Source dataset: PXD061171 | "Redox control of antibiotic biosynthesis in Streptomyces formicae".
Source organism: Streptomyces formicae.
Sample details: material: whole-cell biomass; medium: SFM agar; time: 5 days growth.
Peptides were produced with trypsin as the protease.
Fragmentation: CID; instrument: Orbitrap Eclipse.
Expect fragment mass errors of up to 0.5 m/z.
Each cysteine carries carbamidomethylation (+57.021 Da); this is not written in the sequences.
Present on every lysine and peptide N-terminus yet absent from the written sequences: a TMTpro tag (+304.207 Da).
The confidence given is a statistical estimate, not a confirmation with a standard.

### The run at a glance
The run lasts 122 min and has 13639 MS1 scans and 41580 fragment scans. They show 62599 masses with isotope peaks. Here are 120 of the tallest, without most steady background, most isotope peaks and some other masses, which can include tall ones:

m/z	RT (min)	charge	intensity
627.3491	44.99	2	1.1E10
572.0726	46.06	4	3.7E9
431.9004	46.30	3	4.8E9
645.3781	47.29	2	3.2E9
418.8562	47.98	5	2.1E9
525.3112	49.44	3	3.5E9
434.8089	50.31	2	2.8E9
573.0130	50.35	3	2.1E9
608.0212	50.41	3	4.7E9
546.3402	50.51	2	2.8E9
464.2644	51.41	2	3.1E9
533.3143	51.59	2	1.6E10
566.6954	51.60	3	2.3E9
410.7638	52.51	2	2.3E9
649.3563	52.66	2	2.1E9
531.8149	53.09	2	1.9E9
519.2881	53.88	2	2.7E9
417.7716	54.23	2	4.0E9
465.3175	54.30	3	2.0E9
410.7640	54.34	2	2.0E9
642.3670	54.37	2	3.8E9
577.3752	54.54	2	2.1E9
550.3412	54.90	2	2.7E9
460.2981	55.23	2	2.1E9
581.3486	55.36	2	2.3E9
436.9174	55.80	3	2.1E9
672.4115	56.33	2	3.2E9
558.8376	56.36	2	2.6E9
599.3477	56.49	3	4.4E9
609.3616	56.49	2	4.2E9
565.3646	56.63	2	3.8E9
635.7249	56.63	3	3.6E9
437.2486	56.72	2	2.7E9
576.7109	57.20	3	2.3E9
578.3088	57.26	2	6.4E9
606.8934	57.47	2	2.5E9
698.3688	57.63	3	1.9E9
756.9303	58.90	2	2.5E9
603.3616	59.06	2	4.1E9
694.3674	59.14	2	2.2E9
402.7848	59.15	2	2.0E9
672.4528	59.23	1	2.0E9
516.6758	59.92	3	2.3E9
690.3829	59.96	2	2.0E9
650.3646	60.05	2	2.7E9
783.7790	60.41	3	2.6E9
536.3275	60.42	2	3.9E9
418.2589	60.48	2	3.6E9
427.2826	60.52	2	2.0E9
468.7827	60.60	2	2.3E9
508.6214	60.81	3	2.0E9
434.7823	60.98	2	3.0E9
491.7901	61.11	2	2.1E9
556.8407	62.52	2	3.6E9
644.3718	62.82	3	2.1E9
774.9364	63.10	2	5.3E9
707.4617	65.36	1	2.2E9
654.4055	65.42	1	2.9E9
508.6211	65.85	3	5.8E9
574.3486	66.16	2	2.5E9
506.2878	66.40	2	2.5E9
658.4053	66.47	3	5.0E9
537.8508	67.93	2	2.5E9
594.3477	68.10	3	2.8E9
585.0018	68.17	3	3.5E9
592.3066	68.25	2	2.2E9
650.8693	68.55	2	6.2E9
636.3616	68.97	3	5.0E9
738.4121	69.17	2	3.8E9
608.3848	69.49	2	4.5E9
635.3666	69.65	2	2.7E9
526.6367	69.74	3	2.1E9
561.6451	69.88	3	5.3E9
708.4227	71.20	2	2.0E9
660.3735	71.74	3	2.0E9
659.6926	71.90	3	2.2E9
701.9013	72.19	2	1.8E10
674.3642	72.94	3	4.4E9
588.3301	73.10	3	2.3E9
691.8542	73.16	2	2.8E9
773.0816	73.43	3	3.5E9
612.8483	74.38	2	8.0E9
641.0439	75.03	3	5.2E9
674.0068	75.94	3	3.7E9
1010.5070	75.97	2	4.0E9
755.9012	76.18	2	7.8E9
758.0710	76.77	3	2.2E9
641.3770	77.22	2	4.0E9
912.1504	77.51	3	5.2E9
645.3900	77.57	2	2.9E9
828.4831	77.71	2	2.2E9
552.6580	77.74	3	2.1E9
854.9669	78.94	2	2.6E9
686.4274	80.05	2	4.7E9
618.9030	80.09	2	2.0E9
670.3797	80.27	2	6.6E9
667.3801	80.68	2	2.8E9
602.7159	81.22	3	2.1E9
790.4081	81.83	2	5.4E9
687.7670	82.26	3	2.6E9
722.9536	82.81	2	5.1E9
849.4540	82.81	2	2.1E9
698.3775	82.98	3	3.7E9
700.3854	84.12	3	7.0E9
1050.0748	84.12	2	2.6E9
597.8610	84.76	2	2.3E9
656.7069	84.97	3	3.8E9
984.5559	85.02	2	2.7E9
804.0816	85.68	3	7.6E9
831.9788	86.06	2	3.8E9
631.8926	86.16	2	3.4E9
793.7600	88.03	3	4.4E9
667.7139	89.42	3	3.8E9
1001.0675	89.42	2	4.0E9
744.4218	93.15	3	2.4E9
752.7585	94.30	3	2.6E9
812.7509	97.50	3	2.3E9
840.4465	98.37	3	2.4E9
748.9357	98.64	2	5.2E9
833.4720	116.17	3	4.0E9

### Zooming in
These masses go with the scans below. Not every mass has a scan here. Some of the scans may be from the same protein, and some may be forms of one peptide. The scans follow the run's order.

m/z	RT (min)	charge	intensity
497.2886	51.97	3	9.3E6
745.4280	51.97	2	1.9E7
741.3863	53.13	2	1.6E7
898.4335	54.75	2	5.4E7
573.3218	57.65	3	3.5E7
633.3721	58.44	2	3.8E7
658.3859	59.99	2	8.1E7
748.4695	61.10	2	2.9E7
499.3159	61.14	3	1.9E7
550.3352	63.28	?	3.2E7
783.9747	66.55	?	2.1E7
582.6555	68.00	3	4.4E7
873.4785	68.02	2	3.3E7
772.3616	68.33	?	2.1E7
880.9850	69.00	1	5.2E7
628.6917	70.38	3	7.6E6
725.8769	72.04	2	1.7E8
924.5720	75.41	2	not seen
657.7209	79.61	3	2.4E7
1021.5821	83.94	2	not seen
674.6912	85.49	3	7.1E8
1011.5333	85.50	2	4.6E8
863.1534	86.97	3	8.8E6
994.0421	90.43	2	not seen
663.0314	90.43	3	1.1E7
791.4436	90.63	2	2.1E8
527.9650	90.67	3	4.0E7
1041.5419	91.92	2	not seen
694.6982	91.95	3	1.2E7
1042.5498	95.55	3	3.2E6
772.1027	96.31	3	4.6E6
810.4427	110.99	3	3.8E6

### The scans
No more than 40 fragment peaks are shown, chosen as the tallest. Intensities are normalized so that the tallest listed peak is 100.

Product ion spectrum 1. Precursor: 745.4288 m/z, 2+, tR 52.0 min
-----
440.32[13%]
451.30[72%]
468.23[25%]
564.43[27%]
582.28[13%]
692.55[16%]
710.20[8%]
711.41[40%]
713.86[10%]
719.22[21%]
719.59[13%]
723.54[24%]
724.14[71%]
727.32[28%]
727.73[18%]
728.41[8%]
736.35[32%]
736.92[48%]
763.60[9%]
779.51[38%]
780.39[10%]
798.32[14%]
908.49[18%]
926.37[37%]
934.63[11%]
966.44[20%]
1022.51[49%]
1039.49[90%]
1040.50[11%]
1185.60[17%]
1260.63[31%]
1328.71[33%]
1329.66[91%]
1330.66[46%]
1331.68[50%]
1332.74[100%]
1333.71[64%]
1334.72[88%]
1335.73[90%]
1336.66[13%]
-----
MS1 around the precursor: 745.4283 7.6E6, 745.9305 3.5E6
Putative peptide: YNESQIK, probability 0.99
Protein: Oligopeptide ABC transporter, periplasmic oligopeptide-binding protein OppA (KY5_5630, A0A291QGG7)
Peak labels: 451.30 y1, 564.43 y2, 692.55 y3, 779.51 y4, 908.49 y5, 1022.51 y6, 468.23 b1, 582.28 b2, 711.41 b3, 798.32 b4, 926.37 b5, 1039.49 b6, 440.32 a1, 736.35 parent-H2O^2, 1040.50 b6+i

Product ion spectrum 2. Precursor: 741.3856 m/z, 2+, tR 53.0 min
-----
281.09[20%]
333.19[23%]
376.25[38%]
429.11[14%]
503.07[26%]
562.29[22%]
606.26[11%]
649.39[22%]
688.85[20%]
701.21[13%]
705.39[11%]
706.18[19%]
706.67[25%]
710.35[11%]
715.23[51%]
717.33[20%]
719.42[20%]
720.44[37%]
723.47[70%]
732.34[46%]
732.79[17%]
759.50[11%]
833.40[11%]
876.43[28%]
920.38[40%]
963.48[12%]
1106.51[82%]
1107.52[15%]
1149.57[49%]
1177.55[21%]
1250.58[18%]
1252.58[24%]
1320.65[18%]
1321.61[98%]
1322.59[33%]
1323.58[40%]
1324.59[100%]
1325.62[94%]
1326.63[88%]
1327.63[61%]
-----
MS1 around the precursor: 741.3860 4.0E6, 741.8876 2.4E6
Putative peptide: AWSVQSGETGR, probability 0.99
Protein: NACHT domain-containing protein (KY5_1573, A0A291Q4E5)
Peak labels: 333.19 y3, 606.26 y6, 833.40 y8, 920.38 y9, 1106.51 y10, 376.25 b1, 562.29 b2, 649.39 b3, 876.43 b5, 963.48 b6, 1149.57 b8, 1250.58 b9, 717.33 y7-NH3, 720.44 a4, 732.34 parent-H2O^2, 1107.52 y10+i

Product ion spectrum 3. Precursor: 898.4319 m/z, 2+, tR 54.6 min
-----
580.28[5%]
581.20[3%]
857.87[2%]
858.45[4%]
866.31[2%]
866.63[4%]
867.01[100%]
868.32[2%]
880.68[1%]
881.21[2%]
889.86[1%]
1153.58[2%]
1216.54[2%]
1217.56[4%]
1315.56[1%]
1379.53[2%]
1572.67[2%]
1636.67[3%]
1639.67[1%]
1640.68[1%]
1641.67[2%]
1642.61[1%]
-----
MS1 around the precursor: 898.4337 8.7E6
Putative peptide: LTNAYM[+15.9949]SDAYNGR, probability 0.60
Protein: Oligopeptide ABC transporter, periplasmic oligopeptide-binding protein OppA (KY5_5630, A0A291QGG7), if the peptide is right
Peak labels: 580.28 y5, 867.01 b5, 1216.54 b8

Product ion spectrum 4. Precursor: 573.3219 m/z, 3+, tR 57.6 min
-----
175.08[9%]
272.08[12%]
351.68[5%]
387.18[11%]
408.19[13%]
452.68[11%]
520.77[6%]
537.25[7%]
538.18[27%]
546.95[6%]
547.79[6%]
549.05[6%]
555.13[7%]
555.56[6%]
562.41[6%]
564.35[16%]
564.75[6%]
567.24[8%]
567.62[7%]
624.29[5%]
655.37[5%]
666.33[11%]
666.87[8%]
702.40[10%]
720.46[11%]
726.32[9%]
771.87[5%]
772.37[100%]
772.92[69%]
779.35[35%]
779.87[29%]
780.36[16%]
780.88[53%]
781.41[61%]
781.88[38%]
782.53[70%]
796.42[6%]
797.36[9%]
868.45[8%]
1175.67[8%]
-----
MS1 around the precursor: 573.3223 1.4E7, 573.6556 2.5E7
Putative peptide: SVAASLAAAERPDR, probability 0.90
Protein: FHA domain-containing protein (KY5_3135, A0A291Q9K2)
Peak labels: 175.08 y1, 387.18 y3, 408.19 y7^2, 562.41 b3, 720.46 b5, 452.68 b7^2, 1175.67 b10, 666.33 b11^2, 772.37 b13^2, 726.32 y6-NH3, 796.42 y7-H2O, 797.36 y7-NH3, 868.45 y8-NH3, 702.40 b5-H2O, 272.08 y2-H2O or y4^2, 567.62 parent-H2O^3

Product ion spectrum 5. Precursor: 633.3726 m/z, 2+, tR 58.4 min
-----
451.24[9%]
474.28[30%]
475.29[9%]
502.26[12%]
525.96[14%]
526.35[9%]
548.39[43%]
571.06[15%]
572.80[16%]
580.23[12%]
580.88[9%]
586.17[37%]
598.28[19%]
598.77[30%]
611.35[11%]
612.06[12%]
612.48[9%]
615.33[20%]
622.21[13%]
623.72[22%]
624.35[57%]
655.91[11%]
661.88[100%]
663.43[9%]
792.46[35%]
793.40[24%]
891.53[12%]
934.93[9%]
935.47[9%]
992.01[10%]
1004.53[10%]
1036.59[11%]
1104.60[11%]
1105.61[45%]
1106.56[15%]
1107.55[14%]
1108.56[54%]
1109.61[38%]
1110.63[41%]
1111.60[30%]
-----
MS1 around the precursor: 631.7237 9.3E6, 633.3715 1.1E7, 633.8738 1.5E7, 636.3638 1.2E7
Putative peptide: STVAEVISR, probability 0.95
Protein: Transcriptional regulator, MarR family (KY5_7045, A0A291QKS4)
Peak labels: 474.28 y4, 663.43 b4, 792.46 b5, 891.53 b6, 1004.53 b7, 624.35 parent-H2O^2

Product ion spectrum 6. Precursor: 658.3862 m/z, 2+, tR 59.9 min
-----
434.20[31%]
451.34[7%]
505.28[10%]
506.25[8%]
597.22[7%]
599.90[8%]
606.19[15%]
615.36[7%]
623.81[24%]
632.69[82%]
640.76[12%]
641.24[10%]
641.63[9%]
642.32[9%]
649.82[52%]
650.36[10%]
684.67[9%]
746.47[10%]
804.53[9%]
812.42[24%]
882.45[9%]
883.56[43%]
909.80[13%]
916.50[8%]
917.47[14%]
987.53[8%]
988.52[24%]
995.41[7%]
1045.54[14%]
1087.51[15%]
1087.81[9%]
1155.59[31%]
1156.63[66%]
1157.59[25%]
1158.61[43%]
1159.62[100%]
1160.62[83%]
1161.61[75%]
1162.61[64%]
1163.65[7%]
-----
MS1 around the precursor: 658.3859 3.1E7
Putative peptide: EAGALGLAGPR, probability 0.90
Protein: FHA domain-containing protein (KY5_3135, A0A291Q9K2)
Peak labels: 882.45 y10, 434.20 b1, 505.28 b2, 746.47 b5, 916.50 b7, 987.53 b8, 615.36 b4-H2O, 649.82 parent-H2O^2

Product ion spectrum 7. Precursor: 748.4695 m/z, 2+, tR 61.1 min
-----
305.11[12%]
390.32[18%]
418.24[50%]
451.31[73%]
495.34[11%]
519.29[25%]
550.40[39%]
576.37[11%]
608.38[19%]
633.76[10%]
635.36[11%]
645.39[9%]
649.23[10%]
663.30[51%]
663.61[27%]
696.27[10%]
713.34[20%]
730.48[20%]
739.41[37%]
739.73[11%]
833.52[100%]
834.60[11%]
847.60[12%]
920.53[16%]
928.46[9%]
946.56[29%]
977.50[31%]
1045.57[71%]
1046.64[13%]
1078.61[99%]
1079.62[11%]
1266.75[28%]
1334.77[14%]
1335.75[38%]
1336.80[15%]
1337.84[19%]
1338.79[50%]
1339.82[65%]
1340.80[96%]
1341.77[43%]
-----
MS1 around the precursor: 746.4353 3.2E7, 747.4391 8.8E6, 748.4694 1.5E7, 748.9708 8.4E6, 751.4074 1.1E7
Putative peptide: ITGSPSVVK, probability 0.99
Protein: Oligopeptide ABC transporter, periplasmic oligopeptide-binding protein OppA (KY5_5630, A0A291QGG7)
Peak labels: 451.31 y1, 550.40 y2, 833.52 y5, 920.53 y6, 977.50 y7, 1078.61 y8, 418.24 b1, 519.29 b2, 576.37 b3, 663.30 b4, 946.56 b7, 1045.57 b8, 645.39 b4-H2O, 928.46 b7-H2O, 390.32 a1, 635.36 a4, 739.41 parent-H2O^2, 834.60 y5+i, 1046.64 b8+i, 1079.62 y8+i

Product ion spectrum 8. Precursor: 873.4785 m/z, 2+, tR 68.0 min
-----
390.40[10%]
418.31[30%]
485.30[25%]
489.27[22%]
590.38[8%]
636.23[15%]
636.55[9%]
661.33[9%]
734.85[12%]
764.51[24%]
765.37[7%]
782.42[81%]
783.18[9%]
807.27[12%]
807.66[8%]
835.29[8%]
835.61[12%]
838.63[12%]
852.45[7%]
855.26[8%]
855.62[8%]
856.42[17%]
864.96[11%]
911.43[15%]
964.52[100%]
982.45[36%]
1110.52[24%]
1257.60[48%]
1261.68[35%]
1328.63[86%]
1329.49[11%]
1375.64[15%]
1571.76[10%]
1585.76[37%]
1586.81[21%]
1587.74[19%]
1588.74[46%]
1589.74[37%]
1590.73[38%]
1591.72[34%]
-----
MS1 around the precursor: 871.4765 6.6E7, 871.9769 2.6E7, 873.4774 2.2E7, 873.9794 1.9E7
Putative peptide: LAFQAEPAENPVR, probability 0.99
Protein: Helicase-like (KY5_6034, A0A291QHH6)
Peak labels: 485.30 y4, 782.42 y7, 911.43 y8, 982.45 y9, 1110.52 y10, 1257.60 y11, 1328.63 y12, 418.31 b1, 489.27 b2, 636.23 b3, 764.51 b4, 835.61 b5, 964.52 b6, 1261.68 b9, 1375.64 b10, 1571.76 b12, 390.40 a1, 807.66 a5, 1329.49 y12+i

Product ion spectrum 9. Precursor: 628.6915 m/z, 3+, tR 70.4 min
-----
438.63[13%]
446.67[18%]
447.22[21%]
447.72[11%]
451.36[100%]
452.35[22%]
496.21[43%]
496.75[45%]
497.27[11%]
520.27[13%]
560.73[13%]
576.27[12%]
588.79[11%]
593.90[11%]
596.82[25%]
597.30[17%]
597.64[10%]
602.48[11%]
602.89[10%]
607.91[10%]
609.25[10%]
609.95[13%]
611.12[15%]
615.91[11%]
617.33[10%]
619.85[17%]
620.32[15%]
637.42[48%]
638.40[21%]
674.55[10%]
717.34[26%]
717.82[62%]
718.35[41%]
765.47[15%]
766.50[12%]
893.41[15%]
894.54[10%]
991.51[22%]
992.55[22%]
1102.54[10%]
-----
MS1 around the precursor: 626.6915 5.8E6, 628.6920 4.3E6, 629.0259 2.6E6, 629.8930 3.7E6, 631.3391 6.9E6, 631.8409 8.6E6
Putative peptide: SQPQFVQQWK, probability 0.99
Protein: Fatty acid ABC transporter ATP-binding/permease protein (KY5_2523, A0A291Q736)
Peak labels: 451.36 y1, 637.42 y2, 765.47 y3, 893.41 y4, 520.27 b2, 617.33 b3, 446.67 b5^2, 991.51 b6, 496.21 b6^2, 717.82 b9^2, 620.32 y2-NH3, 452.35 y1+i, 638.40 y2+i, 894.54 y4+i

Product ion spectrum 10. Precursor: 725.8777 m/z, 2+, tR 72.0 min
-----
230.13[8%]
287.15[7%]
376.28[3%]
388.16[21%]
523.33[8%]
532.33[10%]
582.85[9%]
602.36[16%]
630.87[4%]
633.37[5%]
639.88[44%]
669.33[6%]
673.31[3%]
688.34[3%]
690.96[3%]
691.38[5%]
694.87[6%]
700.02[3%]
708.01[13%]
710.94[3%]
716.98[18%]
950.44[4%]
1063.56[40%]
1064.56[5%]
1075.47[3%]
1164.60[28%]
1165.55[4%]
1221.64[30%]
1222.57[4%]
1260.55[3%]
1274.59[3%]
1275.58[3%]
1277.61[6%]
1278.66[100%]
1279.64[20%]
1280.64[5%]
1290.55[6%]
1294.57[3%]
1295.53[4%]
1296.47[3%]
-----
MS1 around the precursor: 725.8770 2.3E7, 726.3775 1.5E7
Putative peptide: AWATDTITGGPG, probability 0.99
Protein: Oligopeptide ABC transporter, periplasmic oligopeptide-binding protein OppA (KY5_5630, A0A291QGG7)
Peak labels: 230.13 y3, 287.15 y4, 388.16 y5, 602.36 y7, 1075.47 y11, 376.28 b1, 633.37 b3, 950.44 b6, 1063.56 b7, 1164.60 b8, 1221.64 b9, 1278.66 b10, 1260.55 b10-H2O, 716.98 parent-H2O^2, 1064.56 b7+i, 1165.55 b8+i, 1222.57 b9+i, 1279.64 b10+i

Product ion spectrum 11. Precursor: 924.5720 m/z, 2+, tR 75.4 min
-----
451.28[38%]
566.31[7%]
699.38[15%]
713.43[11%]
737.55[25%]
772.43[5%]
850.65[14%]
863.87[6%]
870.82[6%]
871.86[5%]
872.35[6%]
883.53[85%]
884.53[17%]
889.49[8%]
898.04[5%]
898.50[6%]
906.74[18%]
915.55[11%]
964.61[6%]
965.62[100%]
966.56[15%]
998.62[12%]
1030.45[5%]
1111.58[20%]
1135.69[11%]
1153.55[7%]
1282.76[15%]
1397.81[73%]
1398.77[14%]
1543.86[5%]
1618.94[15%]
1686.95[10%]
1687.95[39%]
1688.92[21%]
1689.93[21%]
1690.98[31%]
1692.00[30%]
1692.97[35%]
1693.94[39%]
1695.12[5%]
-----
Putative peptide: KIDGLFDK, probability 0.99
Protein: Oligopeptide ABC transporter, periplasmic oligopeptide-binding protein OppA (KY5_5630, A0A291QGG7)
Peak labels: 451.28 y1, 566.31 y2, 713.43 y3, 883.53 y5, 998.62 y6, 1111.58 y7, 737.55 b1, 850.65 b2, 965.62 b3, 1135.69 b5, 1282.76 b6, 1397.81 b7, 699.38 b7^2, 915.55 parent-H2O^2, 884.53 y5+i, 966.56 b3+i, 1398.77 b7+i

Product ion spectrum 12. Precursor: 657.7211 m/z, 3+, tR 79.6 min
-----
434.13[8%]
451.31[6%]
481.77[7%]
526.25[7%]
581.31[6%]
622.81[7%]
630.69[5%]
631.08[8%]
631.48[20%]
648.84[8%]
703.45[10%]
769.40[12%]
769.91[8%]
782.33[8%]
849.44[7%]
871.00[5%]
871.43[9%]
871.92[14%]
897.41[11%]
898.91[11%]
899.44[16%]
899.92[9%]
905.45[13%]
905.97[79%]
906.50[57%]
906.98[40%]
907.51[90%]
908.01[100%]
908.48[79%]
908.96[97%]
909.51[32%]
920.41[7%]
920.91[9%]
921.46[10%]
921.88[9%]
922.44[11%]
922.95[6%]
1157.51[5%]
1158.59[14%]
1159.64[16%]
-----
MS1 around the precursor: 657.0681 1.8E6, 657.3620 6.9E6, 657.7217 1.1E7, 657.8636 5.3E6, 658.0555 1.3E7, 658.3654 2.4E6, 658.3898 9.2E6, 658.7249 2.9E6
Putative peptide: EFAQSLAAELKR, probability 0.90
Protein: FHA domain-containing protein (KY5_3135, A0A291Q9K2)
Peak labels: 920.41 y5, 769.40 y11^2, 434.13 b1, 581.31 b2, 526.25 b7^2, 899.44 b11^2, 703.45 y3-NH3, 481.77 b6-H2O^2

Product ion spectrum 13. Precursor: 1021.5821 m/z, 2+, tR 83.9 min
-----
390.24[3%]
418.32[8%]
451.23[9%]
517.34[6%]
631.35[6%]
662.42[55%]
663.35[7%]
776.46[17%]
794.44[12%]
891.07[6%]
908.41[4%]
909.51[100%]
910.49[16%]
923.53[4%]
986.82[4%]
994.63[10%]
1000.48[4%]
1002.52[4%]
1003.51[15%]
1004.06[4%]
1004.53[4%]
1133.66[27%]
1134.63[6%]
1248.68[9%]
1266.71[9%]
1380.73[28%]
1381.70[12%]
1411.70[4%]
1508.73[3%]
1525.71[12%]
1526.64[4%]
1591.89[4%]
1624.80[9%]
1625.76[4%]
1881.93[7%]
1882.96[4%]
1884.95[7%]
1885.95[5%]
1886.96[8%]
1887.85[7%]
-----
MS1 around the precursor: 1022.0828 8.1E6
Putative peptide: LVNYDIPFNPNK, probability 0.99
Protein: Helicase-like (KY5_6034, A0A291QHH6)
Peak labels: 451.23 y1, 662.42 y3, 923.53 y5, 1133.66 y7, 1248.68 y8, 1411.70 y9, 1525.71 y10, 1624.80 y11, 418.32 b1, 517.34 b2, 631.35 b3, 794.44 b4, 909.51 b5, 1266.71 b8, 1380.73 b9, 1591.89 b11, 1002.52 y6-H2O, 1003.51 y6-NH3, 1508.73 y10-NH3, 390.24 a1, 994.63 a6, 776.46 y4 or b4-H2O, 663.35 y3+i, 910.49 b5+i, 1134.63 y7+i, 1381.70 b9+i, 1526.64 y10+i, 1625.76 y11+i

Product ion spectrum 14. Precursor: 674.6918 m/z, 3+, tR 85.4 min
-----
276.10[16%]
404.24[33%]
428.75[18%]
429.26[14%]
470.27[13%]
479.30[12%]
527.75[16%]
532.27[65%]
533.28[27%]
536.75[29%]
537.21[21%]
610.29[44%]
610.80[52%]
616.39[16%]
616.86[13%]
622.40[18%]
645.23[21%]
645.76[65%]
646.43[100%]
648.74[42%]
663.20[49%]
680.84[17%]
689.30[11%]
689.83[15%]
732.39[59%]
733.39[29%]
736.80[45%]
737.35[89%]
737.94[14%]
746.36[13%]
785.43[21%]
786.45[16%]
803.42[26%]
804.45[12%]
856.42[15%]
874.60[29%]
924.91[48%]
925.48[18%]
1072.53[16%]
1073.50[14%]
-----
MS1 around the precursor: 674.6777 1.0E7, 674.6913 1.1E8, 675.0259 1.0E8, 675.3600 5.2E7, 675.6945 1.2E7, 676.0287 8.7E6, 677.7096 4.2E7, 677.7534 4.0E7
Putative peptide: AVFYATDFASLQQTR, probability 0.99
Protein: Oligopeptide ABC transporter, periplasmic oligopeptide-binding protein OppA (KY5_5630, A0A291QGG7)
Peak labels: 276.10 y2, 404.24 y3, 532.27 y4, 645.23 y5, 732.39 y6, 803.42 y7, 622.40 b3, 785.43 b4, 856.42 b5, 428.75 b5^2, 479.30 b6^2, 1072.53 b7, 536.75 b7^2, 610.80 b8^2, 645.76 b9^2, 689.83 b10^2, 746.36 b11^2, 924.91 b14^2, 527.75 b7-H2O^2, 736.80 b11-H2O^2, 733.39 y6+i, 804.45 y7+i, 1073.50 b7+i

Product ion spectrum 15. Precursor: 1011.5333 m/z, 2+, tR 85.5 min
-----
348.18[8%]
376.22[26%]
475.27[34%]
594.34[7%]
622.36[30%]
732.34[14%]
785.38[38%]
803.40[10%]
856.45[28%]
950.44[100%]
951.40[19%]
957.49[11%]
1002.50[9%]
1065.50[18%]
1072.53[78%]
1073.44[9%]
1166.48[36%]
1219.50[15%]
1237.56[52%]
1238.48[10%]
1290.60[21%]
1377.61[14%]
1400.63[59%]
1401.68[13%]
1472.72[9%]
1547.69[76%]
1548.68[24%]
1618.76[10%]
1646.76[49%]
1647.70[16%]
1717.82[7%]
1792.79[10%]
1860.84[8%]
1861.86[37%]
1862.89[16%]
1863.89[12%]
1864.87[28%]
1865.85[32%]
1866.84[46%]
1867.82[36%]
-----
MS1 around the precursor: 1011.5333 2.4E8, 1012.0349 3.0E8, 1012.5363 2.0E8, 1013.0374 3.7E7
The same neutral mass as scan 14, in a different charge state and at about the same time. The peaks in common include scan 14's b3, b4, b5, b7, y6 and y7.
Putative peptide: AVFYATDFASLQQTR, probability 0.99
Protein: Oligopeptide ABC transporter, periplasmic oligopeptide-binding protein OppA (KY5_5630, A0A291QGG7)
Peak labels: 732.34 y6, 803.40 y7, 950.44 y8, 1065.50 y9, 1166.48 y10, 1237.56 y11, 1400.63 y12, 1547.69 y13, 1646.76 y14, 376.22 b1, 475.27 b2, 622.36 b3, 785.38 b4, 856.45 b5, 957.49 b6, 1072.53 b7, 1219.50 b8, 1290.60 b9, 1377.61 b10, 1618.76 b12, 1472.72 b11-H2O, 348.18 a1, 594.34 a3, 1002.50 parent-H2O^2, 951.40 y8+i, 1073.44 b7+i, 1238.48 y11+i, 1401.68 y12+i, 1548.68 y13+i, 1647.70 y14+i

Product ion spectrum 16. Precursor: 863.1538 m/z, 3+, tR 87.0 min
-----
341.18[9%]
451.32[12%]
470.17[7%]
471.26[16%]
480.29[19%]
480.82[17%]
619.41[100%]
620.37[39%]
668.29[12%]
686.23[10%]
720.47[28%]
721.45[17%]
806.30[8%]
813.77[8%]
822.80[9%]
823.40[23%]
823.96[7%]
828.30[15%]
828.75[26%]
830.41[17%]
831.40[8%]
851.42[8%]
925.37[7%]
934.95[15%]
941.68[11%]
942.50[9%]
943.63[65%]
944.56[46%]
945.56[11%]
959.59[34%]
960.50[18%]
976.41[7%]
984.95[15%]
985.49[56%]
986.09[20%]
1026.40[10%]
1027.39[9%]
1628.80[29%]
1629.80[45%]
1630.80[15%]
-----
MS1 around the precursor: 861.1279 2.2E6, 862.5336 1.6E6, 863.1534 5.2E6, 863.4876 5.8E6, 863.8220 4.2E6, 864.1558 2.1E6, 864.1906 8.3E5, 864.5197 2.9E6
Putative peptide: LLAEVLPQDESEPAATPAK, probability 0.90
Protein: Helicase-like (KY5_6034, A0A291QHH6)
Peak labels: 451.32 y1, 619.41 y3, 720.47 y4, 959.59 y7, 480.29 y7^2, 823.40 y13^2, 830.41 b5, 943.63 b6, 1628.80 b12, 934.95 b15^2, 985.49 b16^2, 925.37 b15-H2O^2, 620.37 y3+i, 721.45 y4+i, 831.40 b5+i, 944.56 b6+i, 960.50 y7+i

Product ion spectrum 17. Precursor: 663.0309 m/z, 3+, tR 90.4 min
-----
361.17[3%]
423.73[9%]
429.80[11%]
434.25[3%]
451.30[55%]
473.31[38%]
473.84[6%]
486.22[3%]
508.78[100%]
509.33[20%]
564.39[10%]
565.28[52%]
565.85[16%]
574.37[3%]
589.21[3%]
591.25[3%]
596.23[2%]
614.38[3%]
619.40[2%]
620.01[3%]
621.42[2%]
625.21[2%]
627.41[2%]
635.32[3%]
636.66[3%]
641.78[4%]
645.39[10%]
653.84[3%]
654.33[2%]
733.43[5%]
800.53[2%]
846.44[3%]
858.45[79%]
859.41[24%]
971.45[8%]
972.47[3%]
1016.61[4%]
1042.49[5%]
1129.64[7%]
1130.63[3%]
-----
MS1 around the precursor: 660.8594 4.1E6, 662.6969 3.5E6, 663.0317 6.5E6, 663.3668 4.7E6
Putative peptide: TPTEIVALPVADDWR, probability 0.99
Protein: Uncharacterized protein (KY5_4892c, A0A291QDM4)
Peak labels: 361.17 y2, 591.25 y4, 858.45 y7, 429.80 y7^2, 971.45 y8, 1042.49 y9, 733.43 b4, 846.44 b5, 423.73 b5^2, 473.31 b6^2, 1016.61 b7, 508.78 b7^2, 1129.64 b8, 565.28 b8^2, 654.33 b10-H2O^2, 859.41 y7+i, 972.47 y8+i, 1130.63 b8+i

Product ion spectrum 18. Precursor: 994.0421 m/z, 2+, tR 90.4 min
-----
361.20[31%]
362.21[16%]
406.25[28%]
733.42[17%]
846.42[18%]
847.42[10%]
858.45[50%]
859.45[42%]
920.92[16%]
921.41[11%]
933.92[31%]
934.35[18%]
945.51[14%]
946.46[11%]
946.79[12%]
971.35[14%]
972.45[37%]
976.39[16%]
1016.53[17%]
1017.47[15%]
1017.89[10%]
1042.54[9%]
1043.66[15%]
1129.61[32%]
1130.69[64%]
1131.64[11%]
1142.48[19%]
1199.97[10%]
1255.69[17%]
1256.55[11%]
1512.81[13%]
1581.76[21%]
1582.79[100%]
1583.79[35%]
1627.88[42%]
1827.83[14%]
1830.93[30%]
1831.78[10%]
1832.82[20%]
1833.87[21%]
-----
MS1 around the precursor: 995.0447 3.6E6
Same neutral mass as scan 17, in a different charge state and at about the same time. Shared peaks include scan 17's b4, b5, b7, b8, y2, y7, y8 and y9.
Putative peptide: TPTEIVALPVADDWR, probability 0.99
Protein: Uncharacterized protein (KY5_4892c, A0A291QDM4)
Peak labels: 361.20 y2, 858.45 y7, 971.35 y8, 1042.54 y9, 1581.76 y14, 406.25 b1, 733.42 b4, 846.42 b5, 945.51 b6, 1016.53 b7, 1129.61 b8, 847.42 b5+i, 946.46 b6+i

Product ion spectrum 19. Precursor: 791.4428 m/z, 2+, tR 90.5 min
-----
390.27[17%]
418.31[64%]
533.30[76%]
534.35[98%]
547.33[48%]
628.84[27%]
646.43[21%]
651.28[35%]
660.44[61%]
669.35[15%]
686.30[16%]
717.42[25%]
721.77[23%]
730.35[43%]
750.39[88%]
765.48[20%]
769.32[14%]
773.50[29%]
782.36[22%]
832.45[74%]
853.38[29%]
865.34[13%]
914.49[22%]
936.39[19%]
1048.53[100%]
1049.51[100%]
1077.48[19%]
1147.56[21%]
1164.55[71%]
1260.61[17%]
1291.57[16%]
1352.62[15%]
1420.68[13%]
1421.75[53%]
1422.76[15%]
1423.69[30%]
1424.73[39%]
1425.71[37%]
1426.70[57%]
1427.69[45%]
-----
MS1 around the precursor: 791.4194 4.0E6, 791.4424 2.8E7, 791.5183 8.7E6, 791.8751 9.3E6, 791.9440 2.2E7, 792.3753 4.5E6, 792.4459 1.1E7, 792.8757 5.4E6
Putative peptide: IDLADTDVIFR, probability 0.99
Protein: Vitamin B12 ABC transporter, B12-binding component BtuF (KY5_3634, A0A291QAK3)
Peak labels: 534.35 y4, 750.39 y6, 865.34 y7, 936.39 y8, 1049.51 y9, 1164.55 y10, 418.31 b1, 533.30 b2, 646.43 b3, 717.42 b4, 832.45 b5, 1048.53 b7, 1147.56 b8, 1260.61 b9, 390.27 a1, 782.36 parent-H2O^2

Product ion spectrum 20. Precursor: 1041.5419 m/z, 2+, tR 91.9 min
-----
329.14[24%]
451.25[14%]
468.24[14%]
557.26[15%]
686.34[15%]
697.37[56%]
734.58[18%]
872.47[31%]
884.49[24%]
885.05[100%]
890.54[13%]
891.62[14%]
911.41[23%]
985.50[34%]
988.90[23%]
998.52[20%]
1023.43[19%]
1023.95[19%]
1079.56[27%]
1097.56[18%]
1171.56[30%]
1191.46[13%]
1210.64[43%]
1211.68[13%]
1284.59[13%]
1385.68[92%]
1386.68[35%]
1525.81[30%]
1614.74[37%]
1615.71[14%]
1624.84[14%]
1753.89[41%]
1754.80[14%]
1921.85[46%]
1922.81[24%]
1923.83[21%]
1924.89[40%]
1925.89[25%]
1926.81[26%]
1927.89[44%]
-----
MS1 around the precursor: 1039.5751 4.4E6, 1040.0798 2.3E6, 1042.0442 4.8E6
Putative peptide: YNDTLSVIWEVEPGR, probability 0.99
Protein: Helicase-like (KY5_6034, A0A291QHH6)
Peak labels: 329.14 y3, 557.26 y5, 686.34 y6, 872.47 y7, 985.50 y8, 1171.56 y10, 1284.59 y11, 1385.68 y12, 1614.74 y14, 468.24 b1, 697.37 b3, 911.41 b5, 998.52 b6, 1097.56 b7, 1210.64 b8, 1525.81 b10, 1624.84 b11, 1753.89 b12, 1079.56 b7-H2O, 1211.68 b8+i, 1386.68 y12+i, 1615.71 y14+i, 1754.80 b12+i

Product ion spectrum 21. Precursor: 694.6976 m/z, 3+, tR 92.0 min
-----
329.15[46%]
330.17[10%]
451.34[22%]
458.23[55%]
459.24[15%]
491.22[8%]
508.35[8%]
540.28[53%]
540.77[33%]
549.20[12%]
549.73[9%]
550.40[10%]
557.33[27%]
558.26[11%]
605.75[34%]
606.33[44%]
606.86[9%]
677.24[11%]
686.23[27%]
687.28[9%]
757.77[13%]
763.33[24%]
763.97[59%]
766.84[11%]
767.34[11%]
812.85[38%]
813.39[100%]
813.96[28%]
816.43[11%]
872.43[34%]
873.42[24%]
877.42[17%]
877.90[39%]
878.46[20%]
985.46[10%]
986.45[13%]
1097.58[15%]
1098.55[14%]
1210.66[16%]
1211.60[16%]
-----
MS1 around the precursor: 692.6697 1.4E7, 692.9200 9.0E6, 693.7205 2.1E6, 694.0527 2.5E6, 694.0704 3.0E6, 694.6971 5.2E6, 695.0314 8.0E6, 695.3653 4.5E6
Same neutral mass as scan 20, at another charge and at about the same time. The peaks in common include scan 20's b7, b8, y3, y5, y6, y7 and y8.
Putative peptide: YNDTLSVIWEVEPGR, probability 0.90
Protein: Helicase-like (KY5_6034, A0A291QHH6)
Peak labels: 329.15 y3, 458.23 y4, 557.33 y5, 686.23 y6, 872.43 y7, 985.46 y8, 1097.58 b7, 549.20 b7^2, 1210.66 b8, 606.33 b8^2, 763.33 b10^2, 813.39 b11^2, 877.90 b12^2, 540.28 b7-H2O^2 or y5-NH3, 459.24 y4+i, 558.26 y5+i, 687.28 y6+i, 873.42 y7+i

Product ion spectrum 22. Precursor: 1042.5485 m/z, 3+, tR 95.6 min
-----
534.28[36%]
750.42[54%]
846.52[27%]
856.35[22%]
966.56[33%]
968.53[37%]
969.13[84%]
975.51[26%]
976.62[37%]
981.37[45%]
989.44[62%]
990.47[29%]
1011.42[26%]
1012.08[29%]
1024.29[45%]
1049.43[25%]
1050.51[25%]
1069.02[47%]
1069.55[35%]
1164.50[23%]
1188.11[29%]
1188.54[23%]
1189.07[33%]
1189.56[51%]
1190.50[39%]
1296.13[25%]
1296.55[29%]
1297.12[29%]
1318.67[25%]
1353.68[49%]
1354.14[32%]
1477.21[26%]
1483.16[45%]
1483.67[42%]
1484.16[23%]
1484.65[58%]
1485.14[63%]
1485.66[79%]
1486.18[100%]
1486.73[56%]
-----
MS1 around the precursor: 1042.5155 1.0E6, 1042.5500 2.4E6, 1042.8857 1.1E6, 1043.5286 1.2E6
Putative peptide: DGFSYDLSPEKIDLADTDVIFR isolated at M+1, probability 0.90
Protein: Vitamin B12 ABC transporter, B12-binding component BtuF (KY5_3634, A0A291QAK3)
Peak labels: 534.28 y4, 750.42 y6, 1049.43 y9, 1164.50 y10, 968.53 y14^2, 1012.08 y15^2, 1069.02 y16^2, 1353.68 y21^2, 989.44 b6, 1189.56 b8, 981.37 b12^2, 1188.11 b16^2, 1296.55 b18^2, 856.35 b5-H2O, 846.52 y12-H2O^2 or a5, 990.47 b6+i, 1190.50 b8+i

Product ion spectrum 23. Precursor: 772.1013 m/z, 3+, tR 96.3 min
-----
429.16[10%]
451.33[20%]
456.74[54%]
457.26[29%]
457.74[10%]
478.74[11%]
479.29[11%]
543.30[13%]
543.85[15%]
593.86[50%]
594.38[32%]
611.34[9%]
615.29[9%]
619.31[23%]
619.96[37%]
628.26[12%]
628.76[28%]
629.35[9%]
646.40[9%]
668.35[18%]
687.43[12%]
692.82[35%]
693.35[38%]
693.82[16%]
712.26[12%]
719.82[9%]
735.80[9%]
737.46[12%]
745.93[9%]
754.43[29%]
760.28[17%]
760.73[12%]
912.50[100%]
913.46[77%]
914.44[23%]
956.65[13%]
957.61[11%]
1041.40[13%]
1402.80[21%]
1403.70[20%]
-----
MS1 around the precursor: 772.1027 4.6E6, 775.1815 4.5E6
Putative peptide: LAVVLGVETSEPFGCK, probability 0.99
Protein: Coagulation factor 5/8 type-like (KY5_6053c, A0A291QH89)
Peak labels: 451.33 y1, 611.34 y2, 668.35 y3, 912.50 y5, 456.74 y5^2, 1041.40 y6, 615.29 y8^2, 687.43 b4, 956.65 b7, 543.30 b8^2, 593.86 b9^2, 1402.80 b11, 692.82 b11-H2O^2, 1403.70 b11+i

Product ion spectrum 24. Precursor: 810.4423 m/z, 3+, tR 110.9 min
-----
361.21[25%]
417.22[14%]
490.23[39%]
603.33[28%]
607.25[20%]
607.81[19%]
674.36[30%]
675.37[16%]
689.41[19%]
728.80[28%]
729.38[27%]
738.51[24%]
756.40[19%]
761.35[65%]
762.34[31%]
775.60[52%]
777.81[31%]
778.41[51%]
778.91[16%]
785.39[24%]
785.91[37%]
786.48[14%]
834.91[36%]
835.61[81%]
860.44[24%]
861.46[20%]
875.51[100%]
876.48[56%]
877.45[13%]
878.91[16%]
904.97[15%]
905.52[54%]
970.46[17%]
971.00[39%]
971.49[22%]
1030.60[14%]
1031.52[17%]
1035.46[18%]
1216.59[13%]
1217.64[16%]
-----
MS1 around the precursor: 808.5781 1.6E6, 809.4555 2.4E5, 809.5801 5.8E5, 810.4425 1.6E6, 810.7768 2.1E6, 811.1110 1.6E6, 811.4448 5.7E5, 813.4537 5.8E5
Putative peptide: LAEAWPQLGEGLVSALEWR, probability 0.99
Protein: Helicase-like (KY5_6034, A0A291QHH6)
Peak labels: 361.21 y2, 490.23 y3, 603.33 y4, 674.36 y5, 761.35 y6, 860.44 y7, 1030.60 y9, 1216.59 y11, 778.41 y14^2, 971.49 y17^2, 689.41 b4, 875.51 b5, 728.80 b11^2, 785.91 b12^2, 834.91 b13^2, 878.91 b14^2, 970.46 b16^2, 1035.46 b17^2, 904.97 b15-H2O^2, 675.37 y5+i, 762.34 y6+i, 876.48 b5+i

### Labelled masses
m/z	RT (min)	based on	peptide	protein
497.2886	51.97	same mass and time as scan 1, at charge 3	YNESQIK	Oligopeptide ABC transporter, periplasmic oligopeptide-binding protein OppA (A0A291QGG7)
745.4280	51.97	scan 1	YNESQIK	Oligopeptide ABC transporter, periplasmic oligopeptide-binding protein OppA (A0A291QGG7)
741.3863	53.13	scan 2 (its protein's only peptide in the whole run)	AWSVQSGETGR	NACHT domain-containing protein (A0A291Q4E5) (rests on one peptide)
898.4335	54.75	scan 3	LTNAYM[+15.9949]SDAYNGR (uncertain)	Oligopeptide ABC transporter, periplasmic oligopeptide-binding protein OppA (A0A291QGG7), if the peptide is right
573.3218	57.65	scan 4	SVAASLAAAERPDR	FHA domain-containing protein (A0A291Q9K2)
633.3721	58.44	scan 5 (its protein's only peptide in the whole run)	STVAEVISR	Transcriptional regulator, MarR family (A0A291QKS4) (rests on one peptide)
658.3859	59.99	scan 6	EAGALGLAGPR	FHA domain-containing protein (A0A291Q9K2)
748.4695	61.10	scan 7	ITGSPSVVK	Oligopeptide ABC transporter, periplasmic oligopeptide-binding protein OppA (A0A291QGG7)
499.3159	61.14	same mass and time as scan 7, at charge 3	ITGSPSVVK	Oligopeptide ABC transporter, periplasmic oligopeptide-binding protein OppA (A0A291QGG7)
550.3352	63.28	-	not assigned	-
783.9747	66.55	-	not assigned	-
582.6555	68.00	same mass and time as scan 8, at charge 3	LAFQAEPAENPVR	Helicase-like (A0A291QHH6)
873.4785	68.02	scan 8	LAFQAEPAENPVR	Helicase-like (A0A291QHH6)
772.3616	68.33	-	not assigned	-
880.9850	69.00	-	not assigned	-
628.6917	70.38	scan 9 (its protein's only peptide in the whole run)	SQPQFVQQWK	Fatty acid ABC transporter ATP-binding/permease protein (A0A291Q736) (rests on one peptide)
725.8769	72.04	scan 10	AWATDTITGGPG	Oligopeptide ABC transporter, periplasmic oligopeptide-binding protein OppA (A0A291QGG7)
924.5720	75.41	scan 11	KIDGLFDK	Oligopeptide ABC transporter, periplasmic oligopeptide-binding protein OppA (A0A291QGG7)
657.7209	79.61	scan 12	EFAQSLAAELKR	FHA domain-containing protein (A0A291Q9K2)
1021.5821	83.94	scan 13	LVNYDIPFNPNK	Helicase-like (A0A291QHH6)
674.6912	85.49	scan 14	AVFYATDFASLQQTR	Oligopeptide ABC transporter, periplasmic oligopeptide-binding protein OppA (A0A291QGG7)
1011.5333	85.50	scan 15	AVFYATDFASLQQTR	Oligopeptide ABC transporter, periplasmic oligopeptide-binding protein OppA (A0A291QGG7)
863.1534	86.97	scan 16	LLAEVLPQDESEPAATPAK	Helicase-like (A0A291QHH6)
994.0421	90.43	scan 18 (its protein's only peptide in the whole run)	TPTEIVALPVADDWR	Uncharacterized protein (A0A291QDM4) (rests on one peptide)
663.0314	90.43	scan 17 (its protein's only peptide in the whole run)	TPTEIVALPVADDWR	Uncharacterized protein (A0A291QDM4) (rests on one peptide)
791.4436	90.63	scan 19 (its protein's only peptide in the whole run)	IDLADTDVIFR	Vitamin B12 ABC transporter, B12-binding component BtuF (A0A291QAK3) (rests on one peptide)
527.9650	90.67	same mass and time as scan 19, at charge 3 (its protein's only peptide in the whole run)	IDLADTDVIFR	Vitamin B12 ABC transporter, B12-binding component BtuF (A0A291QAK3) (rests on one peptide)
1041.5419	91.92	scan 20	YNDTLSVIWEVEPGR	Helicase-like (A0A291QHH6)
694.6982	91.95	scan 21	YNDTLSVIWEVEPGR	Helicase-like (A0A291QHH6)
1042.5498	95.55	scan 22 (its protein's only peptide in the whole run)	DGFSYDLSPEKIDLADTDVIFR isolated at M+1	Vitamin B12 ABC transporter, B12-binding component BtuF (A0A291QAK3) (rests on one peptide)
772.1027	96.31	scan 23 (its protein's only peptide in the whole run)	LAVVLGVETSEPFGCK	Coagulation factor 5/8 type-like (A0A291QH89) (rests on one peptide)
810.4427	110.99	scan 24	LAEAWPQLGEGLVSALEWR	Helicase-like (A0A291QHH6)

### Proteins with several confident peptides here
- Scans 1, 7, 10, 11, 14 and 15: 5 peptides of Oligopeptide ABC transporter, periplasmic oligopeptide-binding protein OppA (KY5_5630, A0A291QGG7). These scans cover residues 152-163, 346-360, 458-466, 503-509 and 512-519 of its 584 residues. Scan 3 may belong here too.
- Scans 4, 6 and 12: 3 peptides of FHA domain-containing protein (KY5_3135, A0A291Q9K2). These scans cover residues 504-514, 824-837 and 883-894 of its 1155 residues.
- Scans 8, 13, 16, 20, 21 and 24: 5 peptides of Helicase-like (KY5_6034, A0A291QHH6). These scans cover residues 77-91, 259-277, 594-606, 627-638 and 953-971 of its 1081 residues.
- Scans 19 and 22: 2 peptides of Vitamin B12 ABC transporter, B12-binding component BtuF (KY5_3634, A0A291QAK3). These scans cover residues 243-264 of its 331 residues.